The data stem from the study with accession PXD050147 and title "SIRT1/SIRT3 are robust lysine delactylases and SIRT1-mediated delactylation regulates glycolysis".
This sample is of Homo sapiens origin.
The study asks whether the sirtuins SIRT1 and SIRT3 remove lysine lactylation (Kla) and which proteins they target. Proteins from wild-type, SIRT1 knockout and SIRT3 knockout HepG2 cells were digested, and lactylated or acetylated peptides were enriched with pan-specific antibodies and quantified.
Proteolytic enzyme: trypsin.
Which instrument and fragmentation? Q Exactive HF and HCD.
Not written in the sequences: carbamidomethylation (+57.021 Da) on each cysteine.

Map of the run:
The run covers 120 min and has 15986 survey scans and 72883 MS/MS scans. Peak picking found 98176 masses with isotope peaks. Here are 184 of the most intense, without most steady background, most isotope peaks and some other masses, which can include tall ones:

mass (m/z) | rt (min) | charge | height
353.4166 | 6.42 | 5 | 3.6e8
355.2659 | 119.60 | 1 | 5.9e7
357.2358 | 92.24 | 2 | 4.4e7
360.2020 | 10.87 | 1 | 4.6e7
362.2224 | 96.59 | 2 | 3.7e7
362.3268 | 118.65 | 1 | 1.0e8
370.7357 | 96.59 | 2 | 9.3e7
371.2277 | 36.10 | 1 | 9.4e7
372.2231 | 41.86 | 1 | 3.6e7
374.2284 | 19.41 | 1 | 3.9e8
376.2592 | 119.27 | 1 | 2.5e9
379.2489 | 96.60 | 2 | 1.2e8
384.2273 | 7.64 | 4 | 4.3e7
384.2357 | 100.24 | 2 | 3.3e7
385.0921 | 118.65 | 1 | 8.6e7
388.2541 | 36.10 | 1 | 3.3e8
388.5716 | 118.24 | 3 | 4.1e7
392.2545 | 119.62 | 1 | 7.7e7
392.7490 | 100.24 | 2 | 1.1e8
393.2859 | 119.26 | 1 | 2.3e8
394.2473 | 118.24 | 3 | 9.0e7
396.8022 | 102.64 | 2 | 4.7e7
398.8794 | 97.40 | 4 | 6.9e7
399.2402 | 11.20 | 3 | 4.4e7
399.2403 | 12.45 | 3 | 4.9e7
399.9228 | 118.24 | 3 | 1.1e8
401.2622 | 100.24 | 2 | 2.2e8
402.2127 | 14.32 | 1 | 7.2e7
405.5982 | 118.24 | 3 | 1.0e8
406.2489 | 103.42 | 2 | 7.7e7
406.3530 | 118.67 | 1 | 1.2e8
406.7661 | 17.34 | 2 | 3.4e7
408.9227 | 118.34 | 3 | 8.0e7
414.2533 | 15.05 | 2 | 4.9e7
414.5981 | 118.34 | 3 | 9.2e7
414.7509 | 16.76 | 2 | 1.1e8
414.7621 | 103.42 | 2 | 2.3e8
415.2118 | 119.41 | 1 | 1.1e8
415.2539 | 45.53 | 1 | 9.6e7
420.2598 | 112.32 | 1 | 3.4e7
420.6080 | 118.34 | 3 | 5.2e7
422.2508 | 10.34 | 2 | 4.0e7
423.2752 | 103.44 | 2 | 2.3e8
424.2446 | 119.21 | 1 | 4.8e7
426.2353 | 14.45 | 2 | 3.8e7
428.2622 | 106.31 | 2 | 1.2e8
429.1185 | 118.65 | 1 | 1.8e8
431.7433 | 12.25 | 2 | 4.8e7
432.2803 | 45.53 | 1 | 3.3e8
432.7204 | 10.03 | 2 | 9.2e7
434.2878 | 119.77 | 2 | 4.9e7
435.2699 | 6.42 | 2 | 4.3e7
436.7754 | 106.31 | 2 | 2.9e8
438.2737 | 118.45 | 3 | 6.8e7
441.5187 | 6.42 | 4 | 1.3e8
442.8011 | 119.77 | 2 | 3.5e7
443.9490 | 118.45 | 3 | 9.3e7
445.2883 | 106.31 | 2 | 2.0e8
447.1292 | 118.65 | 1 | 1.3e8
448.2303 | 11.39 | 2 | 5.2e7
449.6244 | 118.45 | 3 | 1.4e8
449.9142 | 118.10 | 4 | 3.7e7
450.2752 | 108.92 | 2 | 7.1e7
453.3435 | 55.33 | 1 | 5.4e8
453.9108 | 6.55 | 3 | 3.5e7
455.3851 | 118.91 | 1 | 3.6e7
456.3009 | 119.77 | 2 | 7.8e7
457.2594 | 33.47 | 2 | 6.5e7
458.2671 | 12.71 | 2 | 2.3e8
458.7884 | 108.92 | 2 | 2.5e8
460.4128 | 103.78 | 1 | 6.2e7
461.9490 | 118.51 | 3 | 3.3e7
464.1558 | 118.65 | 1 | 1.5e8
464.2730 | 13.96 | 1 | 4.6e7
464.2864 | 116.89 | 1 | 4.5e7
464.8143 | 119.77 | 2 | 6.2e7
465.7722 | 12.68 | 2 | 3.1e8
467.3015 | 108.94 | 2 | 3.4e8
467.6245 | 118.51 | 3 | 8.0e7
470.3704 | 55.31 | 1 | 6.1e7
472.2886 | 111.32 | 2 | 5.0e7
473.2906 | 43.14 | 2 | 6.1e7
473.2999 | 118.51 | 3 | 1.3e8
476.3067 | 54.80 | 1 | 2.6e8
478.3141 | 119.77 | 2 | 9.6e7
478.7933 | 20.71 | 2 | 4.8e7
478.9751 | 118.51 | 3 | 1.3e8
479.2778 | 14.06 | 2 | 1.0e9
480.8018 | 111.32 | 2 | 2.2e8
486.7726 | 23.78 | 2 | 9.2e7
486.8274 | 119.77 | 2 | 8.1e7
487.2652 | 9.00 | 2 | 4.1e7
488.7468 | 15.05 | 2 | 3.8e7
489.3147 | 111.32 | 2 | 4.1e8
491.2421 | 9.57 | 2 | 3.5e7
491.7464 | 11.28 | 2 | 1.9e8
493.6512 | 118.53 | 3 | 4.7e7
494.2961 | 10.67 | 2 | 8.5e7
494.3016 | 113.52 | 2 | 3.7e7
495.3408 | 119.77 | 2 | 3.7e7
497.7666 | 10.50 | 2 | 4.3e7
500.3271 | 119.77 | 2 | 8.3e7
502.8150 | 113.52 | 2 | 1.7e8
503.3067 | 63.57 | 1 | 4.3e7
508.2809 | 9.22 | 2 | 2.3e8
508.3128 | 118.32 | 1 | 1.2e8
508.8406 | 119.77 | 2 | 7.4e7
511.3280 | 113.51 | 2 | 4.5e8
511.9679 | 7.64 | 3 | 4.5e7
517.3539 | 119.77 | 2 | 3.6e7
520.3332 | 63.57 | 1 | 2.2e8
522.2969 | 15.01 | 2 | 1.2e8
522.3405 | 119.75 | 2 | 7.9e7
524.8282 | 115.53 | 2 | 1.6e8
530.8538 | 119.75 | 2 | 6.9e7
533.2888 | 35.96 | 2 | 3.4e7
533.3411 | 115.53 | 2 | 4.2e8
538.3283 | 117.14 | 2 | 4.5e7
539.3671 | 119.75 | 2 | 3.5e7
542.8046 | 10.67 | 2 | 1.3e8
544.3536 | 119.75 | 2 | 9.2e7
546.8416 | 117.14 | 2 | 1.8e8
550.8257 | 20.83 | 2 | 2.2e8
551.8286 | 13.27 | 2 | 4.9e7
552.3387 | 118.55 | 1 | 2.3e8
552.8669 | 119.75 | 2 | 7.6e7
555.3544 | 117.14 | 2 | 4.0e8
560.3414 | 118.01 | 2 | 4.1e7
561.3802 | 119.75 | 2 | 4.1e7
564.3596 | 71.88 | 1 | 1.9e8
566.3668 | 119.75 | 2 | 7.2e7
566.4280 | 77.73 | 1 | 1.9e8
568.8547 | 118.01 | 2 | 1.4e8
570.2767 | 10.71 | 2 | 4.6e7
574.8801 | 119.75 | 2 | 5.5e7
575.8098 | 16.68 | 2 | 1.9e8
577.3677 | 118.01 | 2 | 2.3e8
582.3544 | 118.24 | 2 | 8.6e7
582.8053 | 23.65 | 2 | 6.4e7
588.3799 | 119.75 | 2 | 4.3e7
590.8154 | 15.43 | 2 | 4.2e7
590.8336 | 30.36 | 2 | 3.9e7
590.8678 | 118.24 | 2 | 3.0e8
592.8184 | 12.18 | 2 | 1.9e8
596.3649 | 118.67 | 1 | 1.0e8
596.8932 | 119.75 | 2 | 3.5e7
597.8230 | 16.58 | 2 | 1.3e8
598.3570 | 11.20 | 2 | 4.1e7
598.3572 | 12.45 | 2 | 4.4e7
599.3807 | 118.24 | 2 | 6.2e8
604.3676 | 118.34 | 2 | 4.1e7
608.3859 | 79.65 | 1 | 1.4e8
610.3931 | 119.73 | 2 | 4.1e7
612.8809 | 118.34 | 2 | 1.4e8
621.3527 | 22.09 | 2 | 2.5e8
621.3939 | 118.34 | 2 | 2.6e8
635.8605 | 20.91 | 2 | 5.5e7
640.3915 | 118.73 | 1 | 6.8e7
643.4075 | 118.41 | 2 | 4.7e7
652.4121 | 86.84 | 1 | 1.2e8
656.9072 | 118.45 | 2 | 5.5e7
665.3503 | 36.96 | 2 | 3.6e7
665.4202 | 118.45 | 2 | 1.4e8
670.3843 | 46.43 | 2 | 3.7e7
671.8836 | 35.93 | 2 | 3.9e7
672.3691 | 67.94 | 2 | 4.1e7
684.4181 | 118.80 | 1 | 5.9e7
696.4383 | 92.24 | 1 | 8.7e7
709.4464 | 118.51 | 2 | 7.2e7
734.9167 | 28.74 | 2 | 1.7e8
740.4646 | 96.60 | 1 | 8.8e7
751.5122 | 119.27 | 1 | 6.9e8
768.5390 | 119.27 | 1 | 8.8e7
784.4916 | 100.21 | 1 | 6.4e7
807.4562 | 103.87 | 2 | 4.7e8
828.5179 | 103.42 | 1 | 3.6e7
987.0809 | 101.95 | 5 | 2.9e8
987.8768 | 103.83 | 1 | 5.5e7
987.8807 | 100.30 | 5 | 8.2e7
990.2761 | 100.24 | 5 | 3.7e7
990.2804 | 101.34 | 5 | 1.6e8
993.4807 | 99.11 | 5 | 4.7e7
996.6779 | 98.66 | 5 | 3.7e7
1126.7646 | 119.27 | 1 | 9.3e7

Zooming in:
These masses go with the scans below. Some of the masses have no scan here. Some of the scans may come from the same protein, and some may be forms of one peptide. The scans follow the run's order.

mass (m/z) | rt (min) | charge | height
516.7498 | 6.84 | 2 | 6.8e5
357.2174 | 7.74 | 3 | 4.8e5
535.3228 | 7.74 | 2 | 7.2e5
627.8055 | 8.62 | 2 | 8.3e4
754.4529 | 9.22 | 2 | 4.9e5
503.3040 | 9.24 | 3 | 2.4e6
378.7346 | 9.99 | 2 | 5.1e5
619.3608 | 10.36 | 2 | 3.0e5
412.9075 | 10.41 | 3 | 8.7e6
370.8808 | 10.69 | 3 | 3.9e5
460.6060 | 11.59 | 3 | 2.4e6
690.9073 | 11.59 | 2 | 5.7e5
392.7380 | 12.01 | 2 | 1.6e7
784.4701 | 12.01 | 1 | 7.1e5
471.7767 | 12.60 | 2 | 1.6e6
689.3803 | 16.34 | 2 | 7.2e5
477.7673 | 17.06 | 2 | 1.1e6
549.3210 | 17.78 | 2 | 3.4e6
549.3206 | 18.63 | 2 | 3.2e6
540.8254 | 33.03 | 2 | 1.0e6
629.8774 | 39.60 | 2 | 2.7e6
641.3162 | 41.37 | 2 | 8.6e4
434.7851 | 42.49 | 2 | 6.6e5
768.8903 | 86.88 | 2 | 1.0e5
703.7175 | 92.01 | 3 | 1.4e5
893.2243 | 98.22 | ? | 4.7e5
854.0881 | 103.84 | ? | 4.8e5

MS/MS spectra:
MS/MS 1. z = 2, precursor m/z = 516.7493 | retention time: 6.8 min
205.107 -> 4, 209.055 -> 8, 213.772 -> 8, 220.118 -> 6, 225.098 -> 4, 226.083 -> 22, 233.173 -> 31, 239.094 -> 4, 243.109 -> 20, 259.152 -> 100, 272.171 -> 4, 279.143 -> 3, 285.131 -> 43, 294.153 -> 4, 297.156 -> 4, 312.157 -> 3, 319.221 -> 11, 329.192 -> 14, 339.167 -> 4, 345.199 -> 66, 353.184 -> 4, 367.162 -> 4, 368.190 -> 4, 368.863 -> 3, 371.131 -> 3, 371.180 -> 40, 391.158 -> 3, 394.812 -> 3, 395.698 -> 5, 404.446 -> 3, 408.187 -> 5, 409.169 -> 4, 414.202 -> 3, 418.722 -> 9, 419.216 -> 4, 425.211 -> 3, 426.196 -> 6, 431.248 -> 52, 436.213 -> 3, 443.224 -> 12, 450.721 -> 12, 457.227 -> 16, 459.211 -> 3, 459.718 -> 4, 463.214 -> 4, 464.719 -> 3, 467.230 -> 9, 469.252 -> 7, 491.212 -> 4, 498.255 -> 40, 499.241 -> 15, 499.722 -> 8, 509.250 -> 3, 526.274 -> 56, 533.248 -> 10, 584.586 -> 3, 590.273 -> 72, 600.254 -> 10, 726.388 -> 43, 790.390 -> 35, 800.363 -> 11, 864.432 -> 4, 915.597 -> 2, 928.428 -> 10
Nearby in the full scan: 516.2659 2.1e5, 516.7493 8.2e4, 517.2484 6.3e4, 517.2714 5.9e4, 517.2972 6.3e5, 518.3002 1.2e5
Interpreted peaks: 225.098: b2-H2O, 226.083: b2-NH3, 243.109: b2, 272.171: y2, 329.192: y3, 395.698: y7^2+, 425.211: b3-H2O, 426.196: b3-NH3, 443.224: b3, 469.252: y5-CH4SO, 526.274: y6-CH4SO, 533.248: y5, 590.273: y6, 726.388: y7-CH4SO, 790.390: y7
Rank 1: NQK[+72.0211]GGM[+15.9949]GPR
Certainty: 0.90
Protein: Ubiquitin-like modifier-activating enzyme ATG7 (ATG7, O95352)

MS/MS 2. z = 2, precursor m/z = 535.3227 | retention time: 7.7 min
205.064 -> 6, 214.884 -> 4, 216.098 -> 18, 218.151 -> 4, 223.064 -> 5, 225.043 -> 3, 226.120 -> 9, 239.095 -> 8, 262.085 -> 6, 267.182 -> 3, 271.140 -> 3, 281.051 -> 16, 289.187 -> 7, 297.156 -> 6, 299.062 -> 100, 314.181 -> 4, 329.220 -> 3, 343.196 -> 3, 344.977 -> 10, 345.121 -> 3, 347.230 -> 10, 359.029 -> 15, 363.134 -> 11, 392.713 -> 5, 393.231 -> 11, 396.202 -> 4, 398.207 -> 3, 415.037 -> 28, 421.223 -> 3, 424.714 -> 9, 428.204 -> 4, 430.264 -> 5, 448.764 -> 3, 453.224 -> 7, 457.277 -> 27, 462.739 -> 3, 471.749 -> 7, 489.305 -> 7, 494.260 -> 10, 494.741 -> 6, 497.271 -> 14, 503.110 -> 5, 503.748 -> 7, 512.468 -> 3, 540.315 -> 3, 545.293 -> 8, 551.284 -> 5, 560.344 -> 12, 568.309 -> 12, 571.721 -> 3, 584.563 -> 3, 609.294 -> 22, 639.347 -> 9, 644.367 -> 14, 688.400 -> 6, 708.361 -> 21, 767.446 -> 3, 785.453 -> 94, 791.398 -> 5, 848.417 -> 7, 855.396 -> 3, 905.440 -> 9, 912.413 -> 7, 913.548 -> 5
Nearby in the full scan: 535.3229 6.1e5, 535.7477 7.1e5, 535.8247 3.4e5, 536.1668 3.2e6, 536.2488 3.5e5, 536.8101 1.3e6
Interpreted peaks: 218.151: y2, 267.182: b3-H2O, 289.187: y3, 297.156: internal-PQA, 343.196: internal-AK[+72.0211]A, 393.231: y7^2+, 448.764: y8-NH3^2+, 457.277: y8^2+, 489.305: y4, 497.271: internal-PQAK[+72.0211], 560.344: y5, 568.309: internal-PQAK[+72.0211]A, 639.347: internal-PQAK[+72.0211]AA, 688.400: y6, 785.453: y7, 913.548: y8
Rank 1: GVKPQAK[+72.0211]AAK
Certainty: 0.75
Protein: Nucleolar and coiled-body phosphoprotein 1 (NOLC1, Q14978), if the peptide is right

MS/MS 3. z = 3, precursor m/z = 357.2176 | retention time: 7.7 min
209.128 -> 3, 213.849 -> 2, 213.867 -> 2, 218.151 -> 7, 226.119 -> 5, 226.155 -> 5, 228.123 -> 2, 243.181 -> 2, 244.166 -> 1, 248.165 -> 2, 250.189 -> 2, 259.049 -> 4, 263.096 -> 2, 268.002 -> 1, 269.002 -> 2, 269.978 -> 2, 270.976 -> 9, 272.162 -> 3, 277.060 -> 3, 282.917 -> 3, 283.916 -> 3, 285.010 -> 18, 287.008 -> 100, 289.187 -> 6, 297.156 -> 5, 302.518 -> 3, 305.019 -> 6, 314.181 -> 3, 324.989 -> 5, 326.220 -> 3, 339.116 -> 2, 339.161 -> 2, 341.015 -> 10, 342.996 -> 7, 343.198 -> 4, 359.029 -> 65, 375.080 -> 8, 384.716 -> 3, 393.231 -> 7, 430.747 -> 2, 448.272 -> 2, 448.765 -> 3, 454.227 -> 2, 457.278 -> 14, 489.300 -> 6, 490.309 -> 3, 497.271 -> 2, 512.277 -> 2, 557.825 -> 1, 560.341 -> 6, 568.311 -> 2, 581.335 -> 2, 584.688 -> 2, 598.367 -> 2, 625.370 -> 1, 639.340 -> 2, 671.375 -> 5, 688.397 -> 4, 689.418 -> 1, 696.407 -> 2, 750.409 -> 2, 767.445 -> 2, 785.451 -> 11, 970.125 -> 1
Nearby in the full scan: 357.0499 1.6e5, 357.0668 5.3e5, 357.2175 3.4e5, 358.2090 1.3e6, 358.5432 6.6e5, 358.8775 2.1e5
Interpreted peaks: 218.151: y2, 272.162: y3-NH3, 289.187: y3, 384.716: y7-NH3^2+, 393.231: y7^2+, 448.765: y8-NH3^2+, 457.278: y8^2+, 489.300: y4, 560.341: y5, 581.335: b6, 671.375: y6-NH3, 688.397: y6, 785.451: y7
Rank 1: GVKPQAK[+72.0211]AAK
Certainty: 0.75
Protein: Nucleolar and coiled-body phosphoprotein 1 (NOLC1, Q14978), if the peptide is right

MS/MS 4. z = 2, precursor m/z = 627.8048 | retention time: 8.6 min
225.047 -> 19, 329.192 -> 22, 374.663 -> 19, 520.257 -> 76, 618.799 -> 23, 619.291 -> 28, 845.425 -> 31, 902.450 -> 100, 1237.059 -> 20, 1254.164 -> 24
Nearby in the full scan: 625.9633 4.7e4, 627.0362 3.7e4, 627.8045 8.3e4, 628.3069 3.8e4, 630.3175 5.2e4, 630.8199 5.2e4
Interpreted peaks: 329.192: y3, 520.257: y9^2+, 618.799: parent-H2O^2+, 619.291: parent-NH3^2+, 845.425: y7, 902.450: y8
Rank 1: NTHGCK[+72.0211]VGPGR
Certainty: 0.40
Protein: DNA polymerase lambda (POLL, Q9UGP5), if the peptide is right

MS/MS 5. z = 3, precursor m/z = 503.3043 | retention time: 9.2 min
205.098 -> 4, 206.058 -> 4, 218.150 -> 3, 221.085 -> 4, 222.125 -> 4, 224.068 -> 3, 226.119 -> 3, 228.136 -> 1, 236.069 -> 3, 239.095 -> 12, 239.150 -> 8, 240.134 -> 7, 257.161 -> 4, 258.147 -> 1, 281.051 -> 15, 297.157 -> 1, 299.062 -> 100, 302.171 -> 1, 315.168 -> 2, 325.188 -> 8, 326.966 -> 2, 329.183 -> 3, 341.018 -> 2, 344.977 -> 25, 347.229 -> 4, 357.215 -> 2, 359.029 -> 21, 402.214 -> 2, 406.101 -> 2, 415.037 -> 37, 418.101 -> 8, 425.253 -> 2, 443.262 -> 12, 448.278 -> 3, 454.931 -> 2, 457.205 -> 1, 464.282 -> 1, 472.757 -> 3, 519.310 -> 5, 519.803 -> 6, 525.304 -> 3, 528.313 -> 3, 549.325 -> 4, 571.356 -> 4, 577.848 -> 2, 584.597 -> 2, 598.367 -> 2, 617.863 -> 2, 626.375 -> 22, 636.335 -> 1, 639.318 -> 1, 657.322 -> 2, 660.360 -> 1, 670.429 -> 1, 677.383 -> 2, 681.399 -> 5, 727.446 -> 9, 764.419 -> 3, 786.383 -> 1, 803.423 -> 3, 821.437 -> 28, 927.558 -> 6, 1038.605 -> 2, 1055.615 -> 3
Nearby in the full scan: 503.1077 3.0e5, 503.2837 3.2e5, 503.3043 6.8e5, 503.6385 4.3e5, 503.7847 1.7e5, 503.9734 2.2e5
Interpreted peaks: 218.150: y2, 239.150: b2-H2O, 240.134: b2-NH3, 257.161: b2, 297.157: internal-PQA, 325.188: internal-QPV, 329.183: y3-NH3, 357.215: internal-K[+72.0211]GV, 425.253: y4-H2O, 443.262: y4, 464.282: y8^2+, 519.803: y9-NH3^2+, 525.304: internal-PVQK[+72.0211], 528.313: y9^2+, 571.356: y5, 577.848: y10^2+, 617.863: y11-NH3^2+, 626.375: y11^2+, 670.429: y6, 681.399: b12^2+, 727.446: y7, 927.558: y8, 1055.615: y9
Rank 1: KQPVQK[+72.0211]GVKPQAK
Certainty: 0.75
Protein: Nucleolar and coiled-body phosphoprotein 1 (NOLC1, Q14978), if the peptide is right

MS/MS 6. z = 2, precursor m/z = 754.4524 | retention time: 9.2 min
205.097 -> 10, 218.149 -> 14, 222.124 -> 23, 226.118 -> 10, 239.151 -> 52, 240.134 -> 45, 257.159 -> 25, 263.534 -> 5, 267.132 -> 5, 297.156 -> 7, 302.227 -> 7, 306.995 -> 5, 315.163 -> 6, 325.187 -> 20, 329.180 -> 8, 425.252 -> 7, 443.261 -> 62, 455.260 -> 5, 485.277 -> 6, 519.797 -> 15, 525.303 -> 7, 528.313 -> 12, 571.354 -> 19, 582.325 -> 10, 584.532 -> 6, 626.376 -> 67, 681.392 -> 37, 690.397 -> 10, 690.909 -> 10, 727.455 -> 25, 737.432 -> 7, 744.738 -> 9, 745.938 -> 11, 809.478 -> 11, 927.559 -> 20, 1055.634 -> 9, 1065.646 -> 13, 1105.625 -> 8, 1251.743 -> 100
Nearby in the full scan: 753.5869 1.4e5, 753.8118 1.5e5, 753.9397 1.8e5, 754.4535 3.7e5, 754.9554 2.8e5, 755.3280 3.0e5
Interpreted peaks: 218.149: y2, 226.118: internal-QP, 239.151: b2-H2O, 240.134: b2-NH3, 257.159: b2, 297.156: internal-PQA, 325.187: internal-QPV, 329.180: y3-NH3, 425.252: y4-H2O, 443.261: y4, 519.797: y9-NH3^2+, 525.303: internal-PVQK[+72.0211], 528.313: y9^2+, 571.354: y5, 582.325: internal-PVQK[+72.0211]G, 626.376: y11^2+, 681.392: b12^2+, 690.397: y12^2+, 727.455: y7, 745.938: parent-NH3^2+, 927.559: y8, 1055.634: y9, 1065.646: b9, 1251.743: y11
Rank 1: KQPVQK[+72.0211]GVKPQAK
Certainty: 0.75
Protein: Nucleolar and coiled-body phosphoprotein 1 (NOLC1, Q14978), if the peptide is right

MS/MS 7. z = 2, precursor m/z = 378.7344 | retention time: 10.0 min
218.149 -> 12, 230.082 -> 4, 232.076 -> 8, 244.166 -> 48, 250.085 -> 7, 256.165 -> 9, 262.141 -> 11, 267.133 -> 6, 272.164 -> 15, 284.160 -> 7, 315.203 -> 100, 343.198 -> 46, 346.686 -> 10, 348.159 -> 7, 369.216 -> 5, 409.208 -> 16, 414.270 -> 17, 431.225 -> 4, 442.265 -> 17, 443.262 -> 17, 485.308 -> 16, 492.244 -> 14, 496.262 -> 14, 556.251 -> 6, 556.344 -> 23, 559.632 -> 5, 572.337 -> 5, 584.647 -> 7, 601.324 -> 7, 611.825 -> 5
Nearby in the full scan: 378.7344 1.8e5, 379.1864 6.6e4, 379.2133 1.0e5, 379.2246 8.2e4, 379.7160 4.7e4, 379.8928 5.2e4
Interpreted peaks: 218.149: y2, 244.166: a2, 272.164: b2, 315.203: y3, 343.198: b3, 414.270: y4, 442.265: b4, 485.308: y5, 556.344: y6
Rank 1: K[+72.0211]AAVPAK
Certainty: 0.75
Protein: Nucleolar and coiled-body phosphoprotein 1 (NOLC1, Q14978), if the peptide is right

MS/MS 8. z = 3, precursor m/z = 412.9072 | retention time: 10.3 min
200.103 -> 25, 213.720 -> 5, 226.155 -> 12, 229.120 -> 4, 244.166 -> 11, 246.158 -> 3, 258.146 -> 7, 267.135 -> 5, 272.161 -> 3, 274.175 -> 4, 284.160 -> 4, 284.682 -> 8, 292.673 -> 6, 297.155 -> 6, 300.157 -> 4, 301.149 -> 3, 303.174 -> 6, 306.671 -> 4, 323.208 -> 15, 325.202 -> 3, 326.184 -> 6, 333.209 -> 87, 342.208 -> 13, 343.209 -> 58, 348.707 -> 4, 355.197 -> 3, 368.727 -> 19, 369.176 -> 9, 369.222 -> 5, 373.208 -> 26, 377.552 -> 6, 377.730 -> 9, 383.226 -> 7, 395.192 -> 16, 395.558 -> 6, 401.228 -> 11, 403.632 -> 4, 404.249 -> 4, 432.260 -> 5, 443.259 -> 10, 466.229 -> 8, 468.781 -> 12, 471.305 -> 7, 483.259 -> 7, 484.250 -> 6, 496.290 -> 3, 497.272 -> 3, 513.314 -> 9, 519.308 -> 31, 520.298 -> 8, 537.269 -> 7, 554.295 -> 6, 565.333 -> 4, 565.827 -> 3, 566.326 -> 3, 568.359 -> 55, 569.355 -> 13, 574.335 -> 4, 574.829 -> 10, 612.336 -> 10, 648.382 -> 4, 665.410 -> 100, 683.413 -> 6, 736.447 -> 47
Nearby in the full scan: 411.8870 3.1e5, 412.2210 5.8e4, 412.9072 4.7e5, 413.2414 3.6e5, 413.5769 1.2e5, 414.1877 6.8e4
Interpreted peaks: 200.103: b2, 226.155: internal-PK, 244.166: internal-K[+72.0211]A-CO, 246.158: y2, 272.161: internal-K[+72.0211]A, 284.682: y5^2+, 301.149: b3, 323.208: internal-PPK, 326.184: y3-NH3, 333.209: y6^2+, 343.209: y3, 355.197: internal-TK[+72.0211]A-H2O, 368.727: y7^2+, 373.208: internal-TK[+72.0211]A, 468.781: y8^2+, 471.305: y4, 483.259: b4-H2O, 519.308: y9^2+, 554.295: b5-H2O, 568.359: y5, 574.335: y10-H2O^2+, 574.829: y10-NH3^2+, 648.382: y6-NH3, 665.410: y6, 736.447: y7
Rank 1: AQTK[+72.0211]APPKPAR
Certainty: 0.75
Protein: Nucleolar and coiled-body phosphoprotein 1 (NOLC1, Q14978), if the peptide is right

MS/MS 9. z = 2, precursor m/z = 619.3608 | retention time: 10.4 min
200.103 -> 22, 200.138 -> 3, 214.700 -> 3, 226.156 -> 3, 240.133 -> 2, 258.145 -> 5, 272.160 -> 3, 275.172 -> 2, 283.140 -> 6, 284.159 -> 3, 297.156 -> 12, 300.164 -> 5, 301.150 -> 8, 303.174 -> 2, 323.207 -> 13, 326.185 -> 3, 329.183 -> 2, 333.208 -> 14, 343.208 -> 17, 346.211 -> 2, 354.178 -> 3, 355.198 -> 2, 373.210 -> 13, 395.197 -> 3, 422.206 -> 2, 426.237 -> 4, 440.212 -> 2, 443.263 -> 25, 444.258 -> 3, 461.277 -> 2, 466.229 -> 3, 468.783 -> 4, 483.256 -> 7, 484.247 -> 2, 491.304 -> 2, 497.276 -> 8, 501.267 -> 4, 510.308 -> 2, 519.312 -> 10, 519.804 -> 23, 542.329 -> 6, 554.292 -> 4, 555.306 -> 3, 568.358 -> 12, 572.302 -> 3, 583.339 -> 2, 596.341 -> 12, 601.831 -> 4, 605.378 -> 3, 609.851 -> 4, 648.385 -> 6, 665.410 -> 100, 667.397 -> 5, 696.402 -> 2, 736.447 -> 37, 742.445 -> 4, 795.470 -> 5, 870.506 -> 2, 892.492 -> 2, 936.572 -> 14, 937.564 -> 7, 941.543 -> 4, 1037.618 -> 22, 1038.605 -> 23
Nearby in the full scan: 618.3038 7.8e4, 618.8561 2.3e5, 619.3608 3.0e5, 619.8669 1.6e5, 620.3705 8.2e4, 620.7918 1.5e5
Interpreted peaks: 200.103: b2, 226.156: internal-PK, 272.160: internal-K[+72.0211]A, 283.140: b3-H2O, 301.150: b3, 323.207: internal-PPK, 326.185: y3-NH3, 333.208: y6^2+, 343.208: y3, 355.198: internal-TK[+72.0211]A-H2O, 373.210: internal-TK[+72.0211]A, 468.783: y8^2+, 483.256: b4-H2O, 501.267: b4, 510.308: y9-H2O^2+, 519.312: y9^2+, 554.292: b5-H2O, 568.358: y5, 572.302: b5, 583.339: y10^2+, 609.851: parent-H2O^2+, 648.385: y6-NH3, 665.410: y6, 736.447: y7, 936.572: y8, 1037.618: y9
Rank 1: AQTK[+72.0211]APPKPAR isolated at M+1
Certainty: 0.90
Protein: Nucleolar and coiled-body phosphoprotein 1 (NOLC1, Q14978)

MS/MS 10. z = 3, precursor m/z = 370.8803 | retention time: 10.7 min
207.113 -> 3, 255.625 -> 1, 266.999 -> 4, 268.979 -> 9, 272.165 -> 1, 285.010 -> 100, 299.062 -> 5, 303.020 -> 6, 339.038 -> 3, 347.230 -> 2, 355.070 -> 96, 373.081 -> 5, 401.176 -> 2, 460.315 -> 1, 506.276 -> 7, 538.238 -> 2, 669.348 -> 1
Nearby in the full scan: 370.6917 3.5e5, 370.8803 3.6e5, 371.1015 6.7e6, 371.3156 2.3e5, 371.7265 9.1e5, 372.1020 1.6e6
Interpreted peaks: 347.230: y2, 401.176: b3, 460.315: y3, 538.238: b4
Rank 1: RDEHLLK[+72.0211]K
Certainty: 0.35
Protein: Importin subunit alpha-4 (KPNA3, O00505), if the peptide is right

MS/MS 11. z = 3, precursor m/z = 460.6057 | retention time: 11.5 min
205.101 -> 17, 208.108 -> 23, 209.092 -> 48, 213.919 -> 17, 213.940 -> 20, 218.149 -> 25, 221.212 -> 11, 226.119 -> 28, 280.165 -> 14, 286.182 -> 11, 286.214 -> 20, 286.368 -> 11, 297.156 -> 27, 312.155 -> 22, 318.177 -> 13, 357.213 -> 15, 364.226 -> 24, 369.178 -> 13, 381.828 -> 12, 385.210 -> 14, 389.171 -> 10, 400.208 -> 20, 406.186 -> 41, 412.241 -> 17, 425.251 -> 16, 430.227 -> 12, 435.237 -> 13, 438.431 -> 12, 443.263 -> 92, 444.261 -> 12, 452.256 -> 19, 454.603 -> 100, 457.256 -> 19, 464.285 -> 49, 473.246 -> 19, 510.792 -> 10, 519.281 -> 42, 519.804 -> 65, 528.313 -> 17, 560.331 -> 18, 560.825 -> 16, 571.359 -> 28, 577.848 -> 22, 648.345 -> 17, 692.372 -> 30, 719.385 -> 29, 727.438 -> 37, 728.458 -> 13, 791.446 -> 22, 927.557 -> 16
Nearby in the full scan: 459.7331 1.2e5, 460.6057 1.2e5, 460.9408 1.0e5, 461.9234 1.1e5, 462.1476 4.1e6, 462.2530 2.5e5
Interpreted peaks: 208.108: b2-H2O, 209.092: b2-NH3, 218.149: y2, 226.119: b2, 286.182: y5^2+, 297.156: internal-PQA, 318.177: b5-H2O^2+, 357.213: internal-K[+72.0211]GV, 364.226: y7^2+, 425.251: y4-H2O, 435.237: b4-H2O, 443.263: y4, 454.603: parent-H2O^3+, 464.285: y8^2+, 519.804: y9-NH3^2+, 528.313: y9^2+, 571.359: y5, 577.848: y10^2+, 692.372: b6-H2O, 727.438: y7, 791.446: b7-H2O, 927.557: y8
Rank 1: QPVQK[+72.0211]GVKPQAK
Certainty: 0.75
Protein: Nucleolar and coiled-body phosphoprotein 1 (NOLC1, Q14978), if the peptide is right

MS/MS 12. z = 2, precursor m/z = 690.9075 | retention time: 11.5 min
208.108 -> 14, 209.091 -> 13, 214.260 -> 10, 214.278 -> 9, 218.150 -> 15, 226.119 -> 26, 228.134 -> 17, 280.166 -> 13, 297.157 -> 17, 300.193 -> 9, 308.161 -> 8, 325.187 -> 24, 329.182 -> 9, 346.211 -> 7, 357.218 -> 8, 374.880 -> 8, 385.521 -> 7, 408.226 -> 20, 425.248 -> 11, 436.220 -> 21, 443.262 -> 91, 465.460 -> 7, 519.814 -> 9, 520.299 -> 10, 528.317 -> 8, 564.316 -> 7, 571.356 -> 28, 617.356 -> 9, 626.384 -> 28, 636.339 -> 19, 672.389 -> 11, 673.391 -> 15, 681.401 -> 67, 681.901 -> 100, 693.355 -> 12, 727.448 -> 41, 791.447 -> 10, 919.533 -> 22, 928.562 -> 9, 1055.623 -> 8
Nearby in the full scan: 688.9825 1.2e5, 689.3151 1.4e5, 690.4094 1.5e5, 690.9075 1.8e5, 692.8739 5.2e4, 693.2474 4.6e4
Interpreted peaks: 208.108: b2-H2O, 209.091: b2-NH3, 218.150: y2, 226.119: b2, 228.134: internal-VQ, 297.157: internal-PQA, 308.161: b3-NH3, 325.187: b3, 329.182: y3-NH3, 346.211: y3, 425.248: y4-H2O, 436.220: b4-NH3, 443.262: y4, 528.317: y9^2+, 571.356: y5, 617.356: b11^2+, 626.384: y11^2+, 636.339: b5-NH3, 681.401: parent-H2O^2+, 681.901: parent-NH3^2+, 693.355: b6-NH3, 727.448: y7, 791.447: b7-H2O, 919.533: b8-H2O, 1055.623: y9
Rank 1: QPVQK[+72.0211]GVKPQAK isolated at M+1
Certainty: 0.90
Protein: Nucleolar and coiled-body phosphoprotein 1 (NOLC1, Q14978)

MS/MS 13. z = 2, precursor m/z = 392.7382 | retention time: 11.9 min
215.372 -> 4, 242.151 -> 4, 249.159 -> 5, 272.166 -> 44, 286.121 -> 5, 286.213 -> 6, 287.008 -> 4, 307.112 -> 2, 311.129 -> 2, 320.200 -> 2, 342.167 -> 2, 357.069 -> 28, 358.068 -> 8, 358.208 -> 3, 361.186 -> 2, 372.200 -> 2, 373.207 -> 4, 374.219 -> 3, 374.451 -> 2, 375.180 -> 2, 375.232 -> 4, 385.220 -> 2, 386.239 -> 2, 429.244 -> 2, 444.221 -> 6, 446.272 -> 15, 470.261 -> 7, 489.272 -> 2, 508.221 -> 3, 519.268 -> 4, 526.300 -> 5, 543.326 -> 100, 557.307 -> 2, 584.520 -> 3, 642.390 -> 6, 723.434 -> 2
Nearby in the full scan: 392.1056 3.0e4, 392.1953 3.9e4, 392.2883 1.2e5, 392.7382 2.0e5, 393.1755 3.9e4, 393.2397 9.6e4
Interpreted peaks: 242.151: b3, 272.166: y4^2+, 358.208: y2-NH3, 375.232: y2, 429.244: y3-NH3, 446.272: y3, 526.300: y4-NH3, 543.326: y4, 642.390: y5
Rank 1: AAVPAK[+72.0211]R
Certainty: 0.90
Protein: Nucleolar and coiled-body phosphoprotein 1 (NOLC1, Q14978)

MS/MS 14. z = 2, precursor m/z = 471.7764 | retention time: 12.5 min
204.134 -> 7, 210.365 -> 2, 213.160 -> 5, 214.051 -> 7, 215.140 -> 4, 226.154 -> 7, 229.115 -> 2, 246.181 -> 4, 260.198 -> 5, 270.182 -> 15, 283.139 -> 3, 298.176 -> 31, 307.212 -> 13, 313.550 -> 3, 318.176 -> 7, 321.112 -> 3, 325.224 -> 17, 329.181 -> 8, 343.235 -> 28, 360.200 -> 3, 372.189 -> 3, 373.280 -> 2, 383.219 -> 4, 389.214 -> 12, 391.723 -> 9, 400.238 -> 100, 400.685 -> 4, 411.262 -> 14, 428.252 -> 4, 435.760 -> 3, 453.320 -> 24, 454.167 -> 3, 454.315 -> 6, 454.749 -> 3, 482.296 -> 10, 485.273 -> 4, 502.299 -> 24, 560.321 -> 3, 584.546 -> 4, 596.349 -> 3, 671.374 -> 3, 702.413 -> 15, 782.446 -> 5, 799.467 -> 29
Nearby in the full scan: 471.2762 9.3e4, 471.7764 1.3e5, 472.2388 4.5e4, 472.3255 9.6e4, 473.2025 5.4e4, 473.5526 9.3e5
Interpreted peaks: 204.134: y2, 270.182: internal-PK[+72.0211]-CO, 298.176: internal-PK[+72.0211], 318.176: y3, 372.189: y4-NH3, 389.214: y4, 391.723: y7-NH3^2+, 400.238: y7^2+, 411.262: internal-PK[+72.0211]I, 435.760: y8^2+, 482.296: internal-APK[+72.0211]I, 485.273: y5-NH3, 502.299: y5, 702.413: y6, 782.446: y7-NH3, 799.467: y7
Rank 1: AAPK[+72.0211]IANGK isolated at M+1
Certainty: 0.90
Protein: Nucleolar and coiled-body phosphoprotein 1 (NOLC1, Q14978)

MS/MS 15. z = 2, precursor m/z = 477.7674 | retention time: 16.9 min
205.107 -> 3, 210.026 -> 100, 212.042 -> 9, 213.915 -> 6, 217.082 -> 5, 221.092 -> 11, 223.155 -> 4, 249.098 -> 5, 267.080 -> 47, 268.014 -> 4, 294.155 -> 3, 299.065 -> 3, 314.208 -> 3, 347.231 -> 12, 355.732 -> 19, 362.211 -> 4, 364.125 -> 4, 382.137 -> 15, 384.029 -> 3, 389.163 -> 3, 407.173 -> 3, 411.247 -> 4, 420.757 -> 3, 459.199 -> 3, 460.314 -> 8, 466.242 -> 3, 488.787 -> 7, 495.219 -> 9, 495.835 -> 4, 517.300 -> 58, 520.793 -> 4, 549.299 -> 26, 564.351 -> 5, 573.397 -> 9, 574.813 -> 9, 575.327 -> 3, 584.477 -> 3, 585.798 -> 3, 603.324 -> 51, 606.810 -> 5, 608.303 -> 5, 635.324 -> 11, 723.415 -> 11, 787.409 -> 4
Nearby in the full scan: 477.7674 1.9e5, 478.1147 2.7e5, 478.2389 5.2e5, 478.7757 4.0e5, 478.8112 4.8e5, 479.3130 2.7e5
Interpreted peaks: 217.082: a2, 347.231: y2, 355.732: y5^2+, 364.125: b3-H2O, 382.137: b3, 411.247: y6-H2O^2+, 460.314: y3, 495.219: b4, 573.397: y4, 608.303: b5
Rank 1: DEHLLK[+72.0211]K
Certainty: 0.85
Protein: Importin subunit alpha-4 (KPNA3, O00505)

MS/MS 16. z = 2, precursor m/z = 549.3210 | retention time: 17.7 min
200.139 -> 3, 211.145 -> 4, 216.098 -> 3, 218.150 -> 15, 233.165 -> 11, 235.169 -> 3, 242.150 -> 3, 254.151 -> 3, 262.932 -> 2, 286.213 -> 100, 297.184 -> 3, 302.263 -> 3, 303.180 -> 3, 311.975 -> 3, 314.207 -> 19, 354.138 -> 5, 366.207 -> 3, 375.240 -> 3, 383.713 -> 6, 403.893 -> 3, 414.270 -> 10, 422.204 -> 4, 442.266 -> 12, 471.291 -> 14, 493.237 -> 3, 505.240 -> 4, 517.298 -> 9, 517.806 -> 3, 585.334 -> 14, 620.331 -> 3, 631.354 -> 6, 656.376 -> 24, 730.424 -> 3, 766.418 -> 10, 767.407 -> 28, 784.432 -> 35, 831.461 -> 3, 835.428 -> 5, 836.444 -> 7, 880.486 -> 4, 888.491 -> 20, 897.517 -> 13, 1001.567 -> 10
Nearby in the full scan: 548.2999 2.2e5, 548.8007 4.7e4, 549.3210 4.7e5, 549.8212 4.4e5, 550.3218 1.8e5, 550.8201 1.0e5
Interpreted peaks: 200.139: y2-H2O, 218.150: y2, 242.150: internal-LQ, 254.151: internal-GPV, 286.213: a2, 297.184: b2-NH3, 314.207: b2, 414.270: y4, 442.266: b3, 471.291: y5, 585.334: y6, 656.376: y7, 767.407: y8-NH3, 784.432: y8, 880.486: b8, 897.517: y9
Rank 1: K[+72.0211]LQANGPVAK
Certainty: 0.75
Protein: Nucleolar and coiled-body phosphoprotein 1 (NOLC1, Q14978), if the peptide is right

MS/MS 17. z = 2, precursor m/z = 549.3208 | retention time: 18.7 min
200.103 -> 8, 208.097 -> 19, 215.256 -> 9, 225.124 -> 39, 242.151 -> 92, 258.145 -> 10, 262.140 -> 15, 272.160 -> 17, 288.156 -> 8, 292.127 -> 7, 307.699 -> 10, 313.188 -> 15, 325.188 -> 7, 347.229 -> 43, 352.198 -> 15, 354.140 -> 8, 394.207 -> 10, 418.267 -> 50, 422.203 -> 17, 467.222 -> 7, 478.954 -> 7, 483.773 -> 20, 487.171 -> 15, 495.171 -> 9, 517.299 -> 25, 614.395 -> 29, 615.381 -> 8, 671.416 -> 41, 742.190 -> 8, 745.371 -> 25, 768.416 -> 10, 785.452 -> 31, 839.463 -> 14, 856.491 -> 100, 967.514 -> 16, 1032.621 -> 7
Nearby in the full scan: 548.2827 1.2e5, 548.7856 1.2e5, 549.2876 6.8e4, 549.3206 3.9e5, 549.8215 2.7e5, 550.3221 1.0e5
Interpreted peaks: 200.103: internal-QA, 225.124: b2-NH3, 242.151: b2, 272.160: internal-AK[+72.0211], 307.699: y5^2+, 313.188: b3, 325.188: internal-GPVA, 347.229: y2, 418.267: y3, 467.222: b5-NH3, 614.395: y5, 671.416: y6, 785.452: y7, 839.463: y8-NH3, 856.491: y8, 967.514: y9-NH3
Rank 1: LQANGPVAK[+72.0211]K
Certainty: 0.70
Lower-ranked matches: LQANGPVAKK[+72.0211] (0.05)
Positional isomers that this scan does not fully resolve.
Protein: Nucleolar and coiled-body phosphoprotein 1 (NOLC1, Q14978), if the peptide is right

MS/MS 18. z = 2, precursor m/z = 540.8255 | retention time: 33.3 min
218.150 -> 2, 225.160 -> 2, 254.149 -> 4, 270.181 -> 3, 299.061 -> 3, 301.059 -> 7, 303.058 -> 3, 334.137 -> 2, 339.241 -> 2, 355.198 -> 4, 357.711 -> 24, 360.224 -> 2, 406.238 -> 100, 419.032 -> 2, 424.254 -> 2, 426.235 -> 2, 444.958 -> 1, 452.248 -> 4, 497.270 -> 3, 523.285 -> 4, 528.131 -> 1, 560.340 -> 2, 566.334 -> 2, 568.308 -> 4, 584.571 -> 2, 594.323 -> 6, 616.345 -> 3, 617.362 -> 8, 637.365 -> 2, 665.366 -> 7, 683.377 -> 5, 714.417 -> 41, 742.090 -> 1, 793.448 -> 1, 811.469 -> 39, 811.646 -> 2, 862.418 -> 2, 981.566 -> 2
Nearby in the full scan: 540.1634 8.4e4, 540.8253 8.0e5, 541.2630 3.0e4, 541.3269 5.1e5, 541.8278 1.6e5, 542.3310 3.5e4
Interpreted peaks: 218.150: y2, 270.181: b3, 355.198: internal-PGK[+72.0211], 357.711: y7^2+, 360.224: y4, 406.238: y8^2+, 426.235: internal-PGK[+72.0211]A, 452.248: internal-PPGK[+72.0211], 497.270: internal-PGK[+72.0211]AA, 523.285: internal-PPGK[+72.0211]A, 560.340: y5, 568.308: internal-PGK[+72.0211]AAA, 594.323: internal-PPGK[+72.0211]AA, 617.362: y6, 714.417: y7, 811.469: y8, 981.566: y10
Rank 1: VGLPPGK[+72.0211]AAAK
Certainty: 0.75
Protein: Nucleolar and coiled-body phosphoprotein 1 (NOLC1, Q14978), if the peptide is right

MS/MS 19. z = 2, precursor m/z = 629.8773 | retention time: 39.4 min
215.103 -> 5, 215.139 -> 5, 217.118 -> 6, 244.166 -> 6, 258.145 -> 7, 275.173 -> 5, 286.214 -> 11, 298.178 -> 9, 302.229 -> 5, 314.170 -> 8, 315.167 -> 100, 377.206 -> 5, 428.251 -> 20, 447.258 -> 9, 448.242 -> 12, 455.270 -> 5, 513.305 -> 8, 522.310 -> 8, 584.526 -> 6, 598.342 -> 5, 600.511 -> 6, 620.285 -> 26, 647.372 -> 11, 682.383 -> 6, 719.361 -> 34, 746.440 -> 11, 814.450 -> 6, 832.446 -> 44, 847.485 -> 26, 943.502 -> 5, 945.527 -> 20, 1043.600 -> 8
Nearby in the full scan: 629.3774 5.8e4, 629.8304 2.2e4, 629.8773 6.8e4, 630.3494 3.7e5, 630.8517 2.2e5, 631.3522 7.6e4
Interpreted peaks: 215.139: b2, 447.258: y4, 513.305: y9-H2O^2+, 522.310: y9^2+, 647.372: y5, 746.440: y6, 847.485: y7, 1043.600: y9
Rank 1: ITPVTVK[+72.0211]AQTK isolated at M+1
Certainty: 0.75
Protein: Nucleolar and coiled-body phosphoprotein 1 (NOLC1, Q14978), if the peptide is right

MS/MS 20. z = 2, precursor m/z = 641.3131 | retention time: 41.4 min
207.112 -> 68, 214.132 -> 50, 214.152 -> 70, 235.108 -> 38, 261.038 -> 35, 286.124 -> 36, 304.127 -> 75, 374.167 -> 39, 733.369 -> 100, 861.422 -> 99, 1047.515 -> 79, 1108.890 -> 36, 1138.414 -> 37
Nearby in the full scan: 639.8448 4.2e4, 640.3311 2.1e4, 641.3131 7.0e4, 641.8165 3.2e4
Interpreted peaks: 207.112: a2, 235.108: b2, 304.127: b3-H2O, 733.369: y5, 861.422: y6, 1047.515: y8
Rank 1: AYSVQGDK[+72.0211]WR
Certainty: 0.40
Protein: DNA polymerase lambda (POLL, Q9UGP5), if the peptide is right

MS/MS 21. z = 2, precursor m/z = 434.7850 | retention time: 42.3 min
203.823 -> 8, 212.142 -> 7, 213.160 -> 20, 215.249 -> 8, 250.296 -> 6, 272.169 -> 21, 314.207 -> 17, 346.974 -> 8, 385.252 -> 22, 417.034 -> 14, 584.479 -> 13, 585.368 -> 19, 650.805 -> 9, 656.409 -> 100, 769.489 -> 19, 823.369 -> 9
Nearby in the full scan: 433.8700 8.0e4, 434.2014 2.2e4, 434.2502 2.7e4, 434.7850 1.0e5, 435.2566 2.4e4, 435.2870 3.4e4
Interpreted peaks: 213.160: b2, 272.169: y2, 314.207: internal-K[+72.0211]I, 385.252: y3, 585.368: y4, 656.409: y5, 769.489: y6
Rank 1: VLAK[+72.0211]IPR
Certainty: 0.75
Protein: DNA polymerase lambda (POLL, Q9UGP5), if the peptide is right

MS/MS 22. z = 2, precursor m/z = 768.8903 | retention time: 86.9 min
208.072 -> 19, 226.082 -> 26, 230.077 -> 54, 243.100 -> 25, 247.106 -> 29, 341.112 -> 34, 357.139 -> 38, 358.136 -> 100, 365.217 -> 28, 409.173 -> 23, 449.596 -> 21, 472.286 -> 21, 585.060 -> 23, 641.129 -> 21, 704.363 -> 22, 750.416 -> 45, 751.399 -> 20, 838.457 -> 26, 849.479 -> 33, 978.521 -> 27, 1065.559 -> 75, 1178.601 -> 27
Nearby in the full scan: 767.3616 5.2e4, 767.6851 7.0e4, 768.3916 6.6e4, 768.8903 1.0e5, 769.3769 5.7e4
Interpreted peaks: 230.077: b2, 341.112: b3-NH3, 358.136: b3, 365.217: y3, 750.416: y6, 849.479: y7, 978.521: y8, 1065.559: y9
Rank 1: DNQLSEVANK[+72.0211]FAK isolated at M+1
Certainty: 0.90
Protein: Nucleolar and coiled-body phosphoprotein 1 (NOLC1, Q14978)

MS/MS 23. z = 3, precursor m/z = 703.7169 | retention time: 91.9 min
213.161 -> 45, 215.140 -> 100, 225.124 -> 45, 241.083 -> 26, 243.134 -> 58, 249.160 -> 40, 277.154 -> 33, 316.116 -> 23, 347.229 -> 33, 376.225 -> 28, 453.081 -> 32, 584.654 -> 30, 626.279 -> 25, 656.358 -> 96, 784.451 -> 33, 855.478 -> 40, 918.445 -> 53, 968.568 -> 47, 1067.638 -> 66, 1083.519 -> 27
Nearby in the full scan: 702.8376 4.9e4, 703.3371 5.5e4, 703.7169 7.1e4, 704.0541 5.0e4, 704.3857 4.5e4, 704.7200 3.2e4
Interpreted peaks: 215.140: a2, 225.124: b2-H2O, 243.134: b2, 347.229: y2, 656.358: y5, 784.451: y6, 855.478: y7, 968.568: y8, 1067.638: y9
Rank 1: EIEGEEIEIVLAKPPDK[+72.0211]K
Certainty: 0.40
Protein: Heterogeneous nuclear ribonucleoprotein R (HNRNPR, O43390), if the peptide is right

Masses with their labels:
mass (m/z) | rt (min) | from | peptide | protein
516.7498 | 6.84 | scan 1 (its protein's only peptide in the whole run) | NQK[+72.0211]GGM[+15.9949]GPR | ATG7 (rests on one peptide)
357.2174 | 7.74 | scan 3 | GVKPQAK[+72.0211]AAK (uncertain) | NOLC1, if the peptide is right
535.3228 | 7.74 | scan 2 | GVKPQAK[+72.0211]AAK (uncertain) | NOLC1, if the peptide is right
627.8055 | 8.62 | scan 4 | NTHGCK[+72.0211]VGPGR (only a guess) | POLL, if the peptide is right
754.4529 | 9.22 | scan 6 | KQPVQK[+72.0211]GVKPQAK (uncertain) | NOLC1, if the peptide is right
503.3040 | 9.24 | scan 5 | KQPVQK[+72.0211]GVKPQAK (uncertain) | NOLC1, if the peptide is right
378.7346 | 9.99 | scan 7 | K[+72.0211]AAVPAK (uncertain) | NOLC1, if the peptide is right
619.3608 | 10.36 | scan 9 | AQTK[+72.0211]APPKPAR isolated at M+1 | NOLC1
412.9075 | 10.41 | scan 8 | AQTK[+72.0211]APPKPAR (uncertain) | NOLC1, if the peptide is right
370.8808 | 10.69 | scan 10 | RDEHLLK[+72.0211]K (only a guess) | KPNA3, if the peptide is right
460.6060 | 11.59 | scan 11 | QPVQK[+72.0211]GVKPQAK (uncertain) | NOLC1, if the peptide is right
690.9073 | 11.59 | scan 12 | QPVQK[+72.0211]GVKPQAK isolated at M+1 | NOLC1
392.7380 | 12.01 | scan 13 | AAVPAK[+72.0211]R | NOLC1
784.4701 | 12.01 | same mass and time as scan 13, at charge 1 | AAVPAK[+72.0211]R | NOLC1
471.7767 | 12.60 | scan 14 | AAPK[+72.0211]IANGK isolated at M+1 | NOLC1
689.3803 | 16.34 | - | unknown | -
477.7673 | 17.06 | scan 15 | DEHLLK[+72.0211]K | KPNA3
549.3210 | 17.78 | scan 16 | K[+72.0211]LQANGPVAK (uncertain) | NOLC1, if the peptide is right
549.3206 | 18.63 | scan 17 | LQANGPVAK[+72.0211]K (uncertain) | NOLC1, if the peptide is right
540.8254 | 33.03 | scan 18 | VGLPPGK[+72.0211]AAAK (uncertain) | NOLC1, if the peptide is right
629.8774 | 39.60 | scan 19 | ITPVTVK[+72.0211]AQTK isolated at M+1 (uncertain) | NOLC1, if the peptide is right
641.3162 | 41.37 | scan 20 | AYSVQGDK[+72.0211]WR (only a guess) | POLL, if the peptide is right
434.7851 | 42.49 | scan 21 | VLAK[+72.0211]IPR (uncertain) | POLL, if the peptide is right
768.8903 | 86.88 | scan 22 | DNQLSEVANK[+72.0211]FAK isolated at M+1 | NOLC1
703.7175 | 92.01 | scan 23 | EIEGEEIEIVLAKPPDK[+72.0211]K (only a guess) | HNRNPR, if the peptide is right
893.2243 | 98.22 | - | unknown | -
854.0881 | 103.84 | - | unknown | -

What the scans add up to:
- Scans 9, 12, 13, 14 and 22: 5 peptides of Nucleolar and coiled-body phosphoprotein 1 (NOLC1, Q14978). These scans cover residues 24-36, 105-111, 144-155 and 194-213 of its 699 residues. Scans 2, 3, 5, 6, 7, 8, 11, 16, 17, 18 and 19 may belong here too.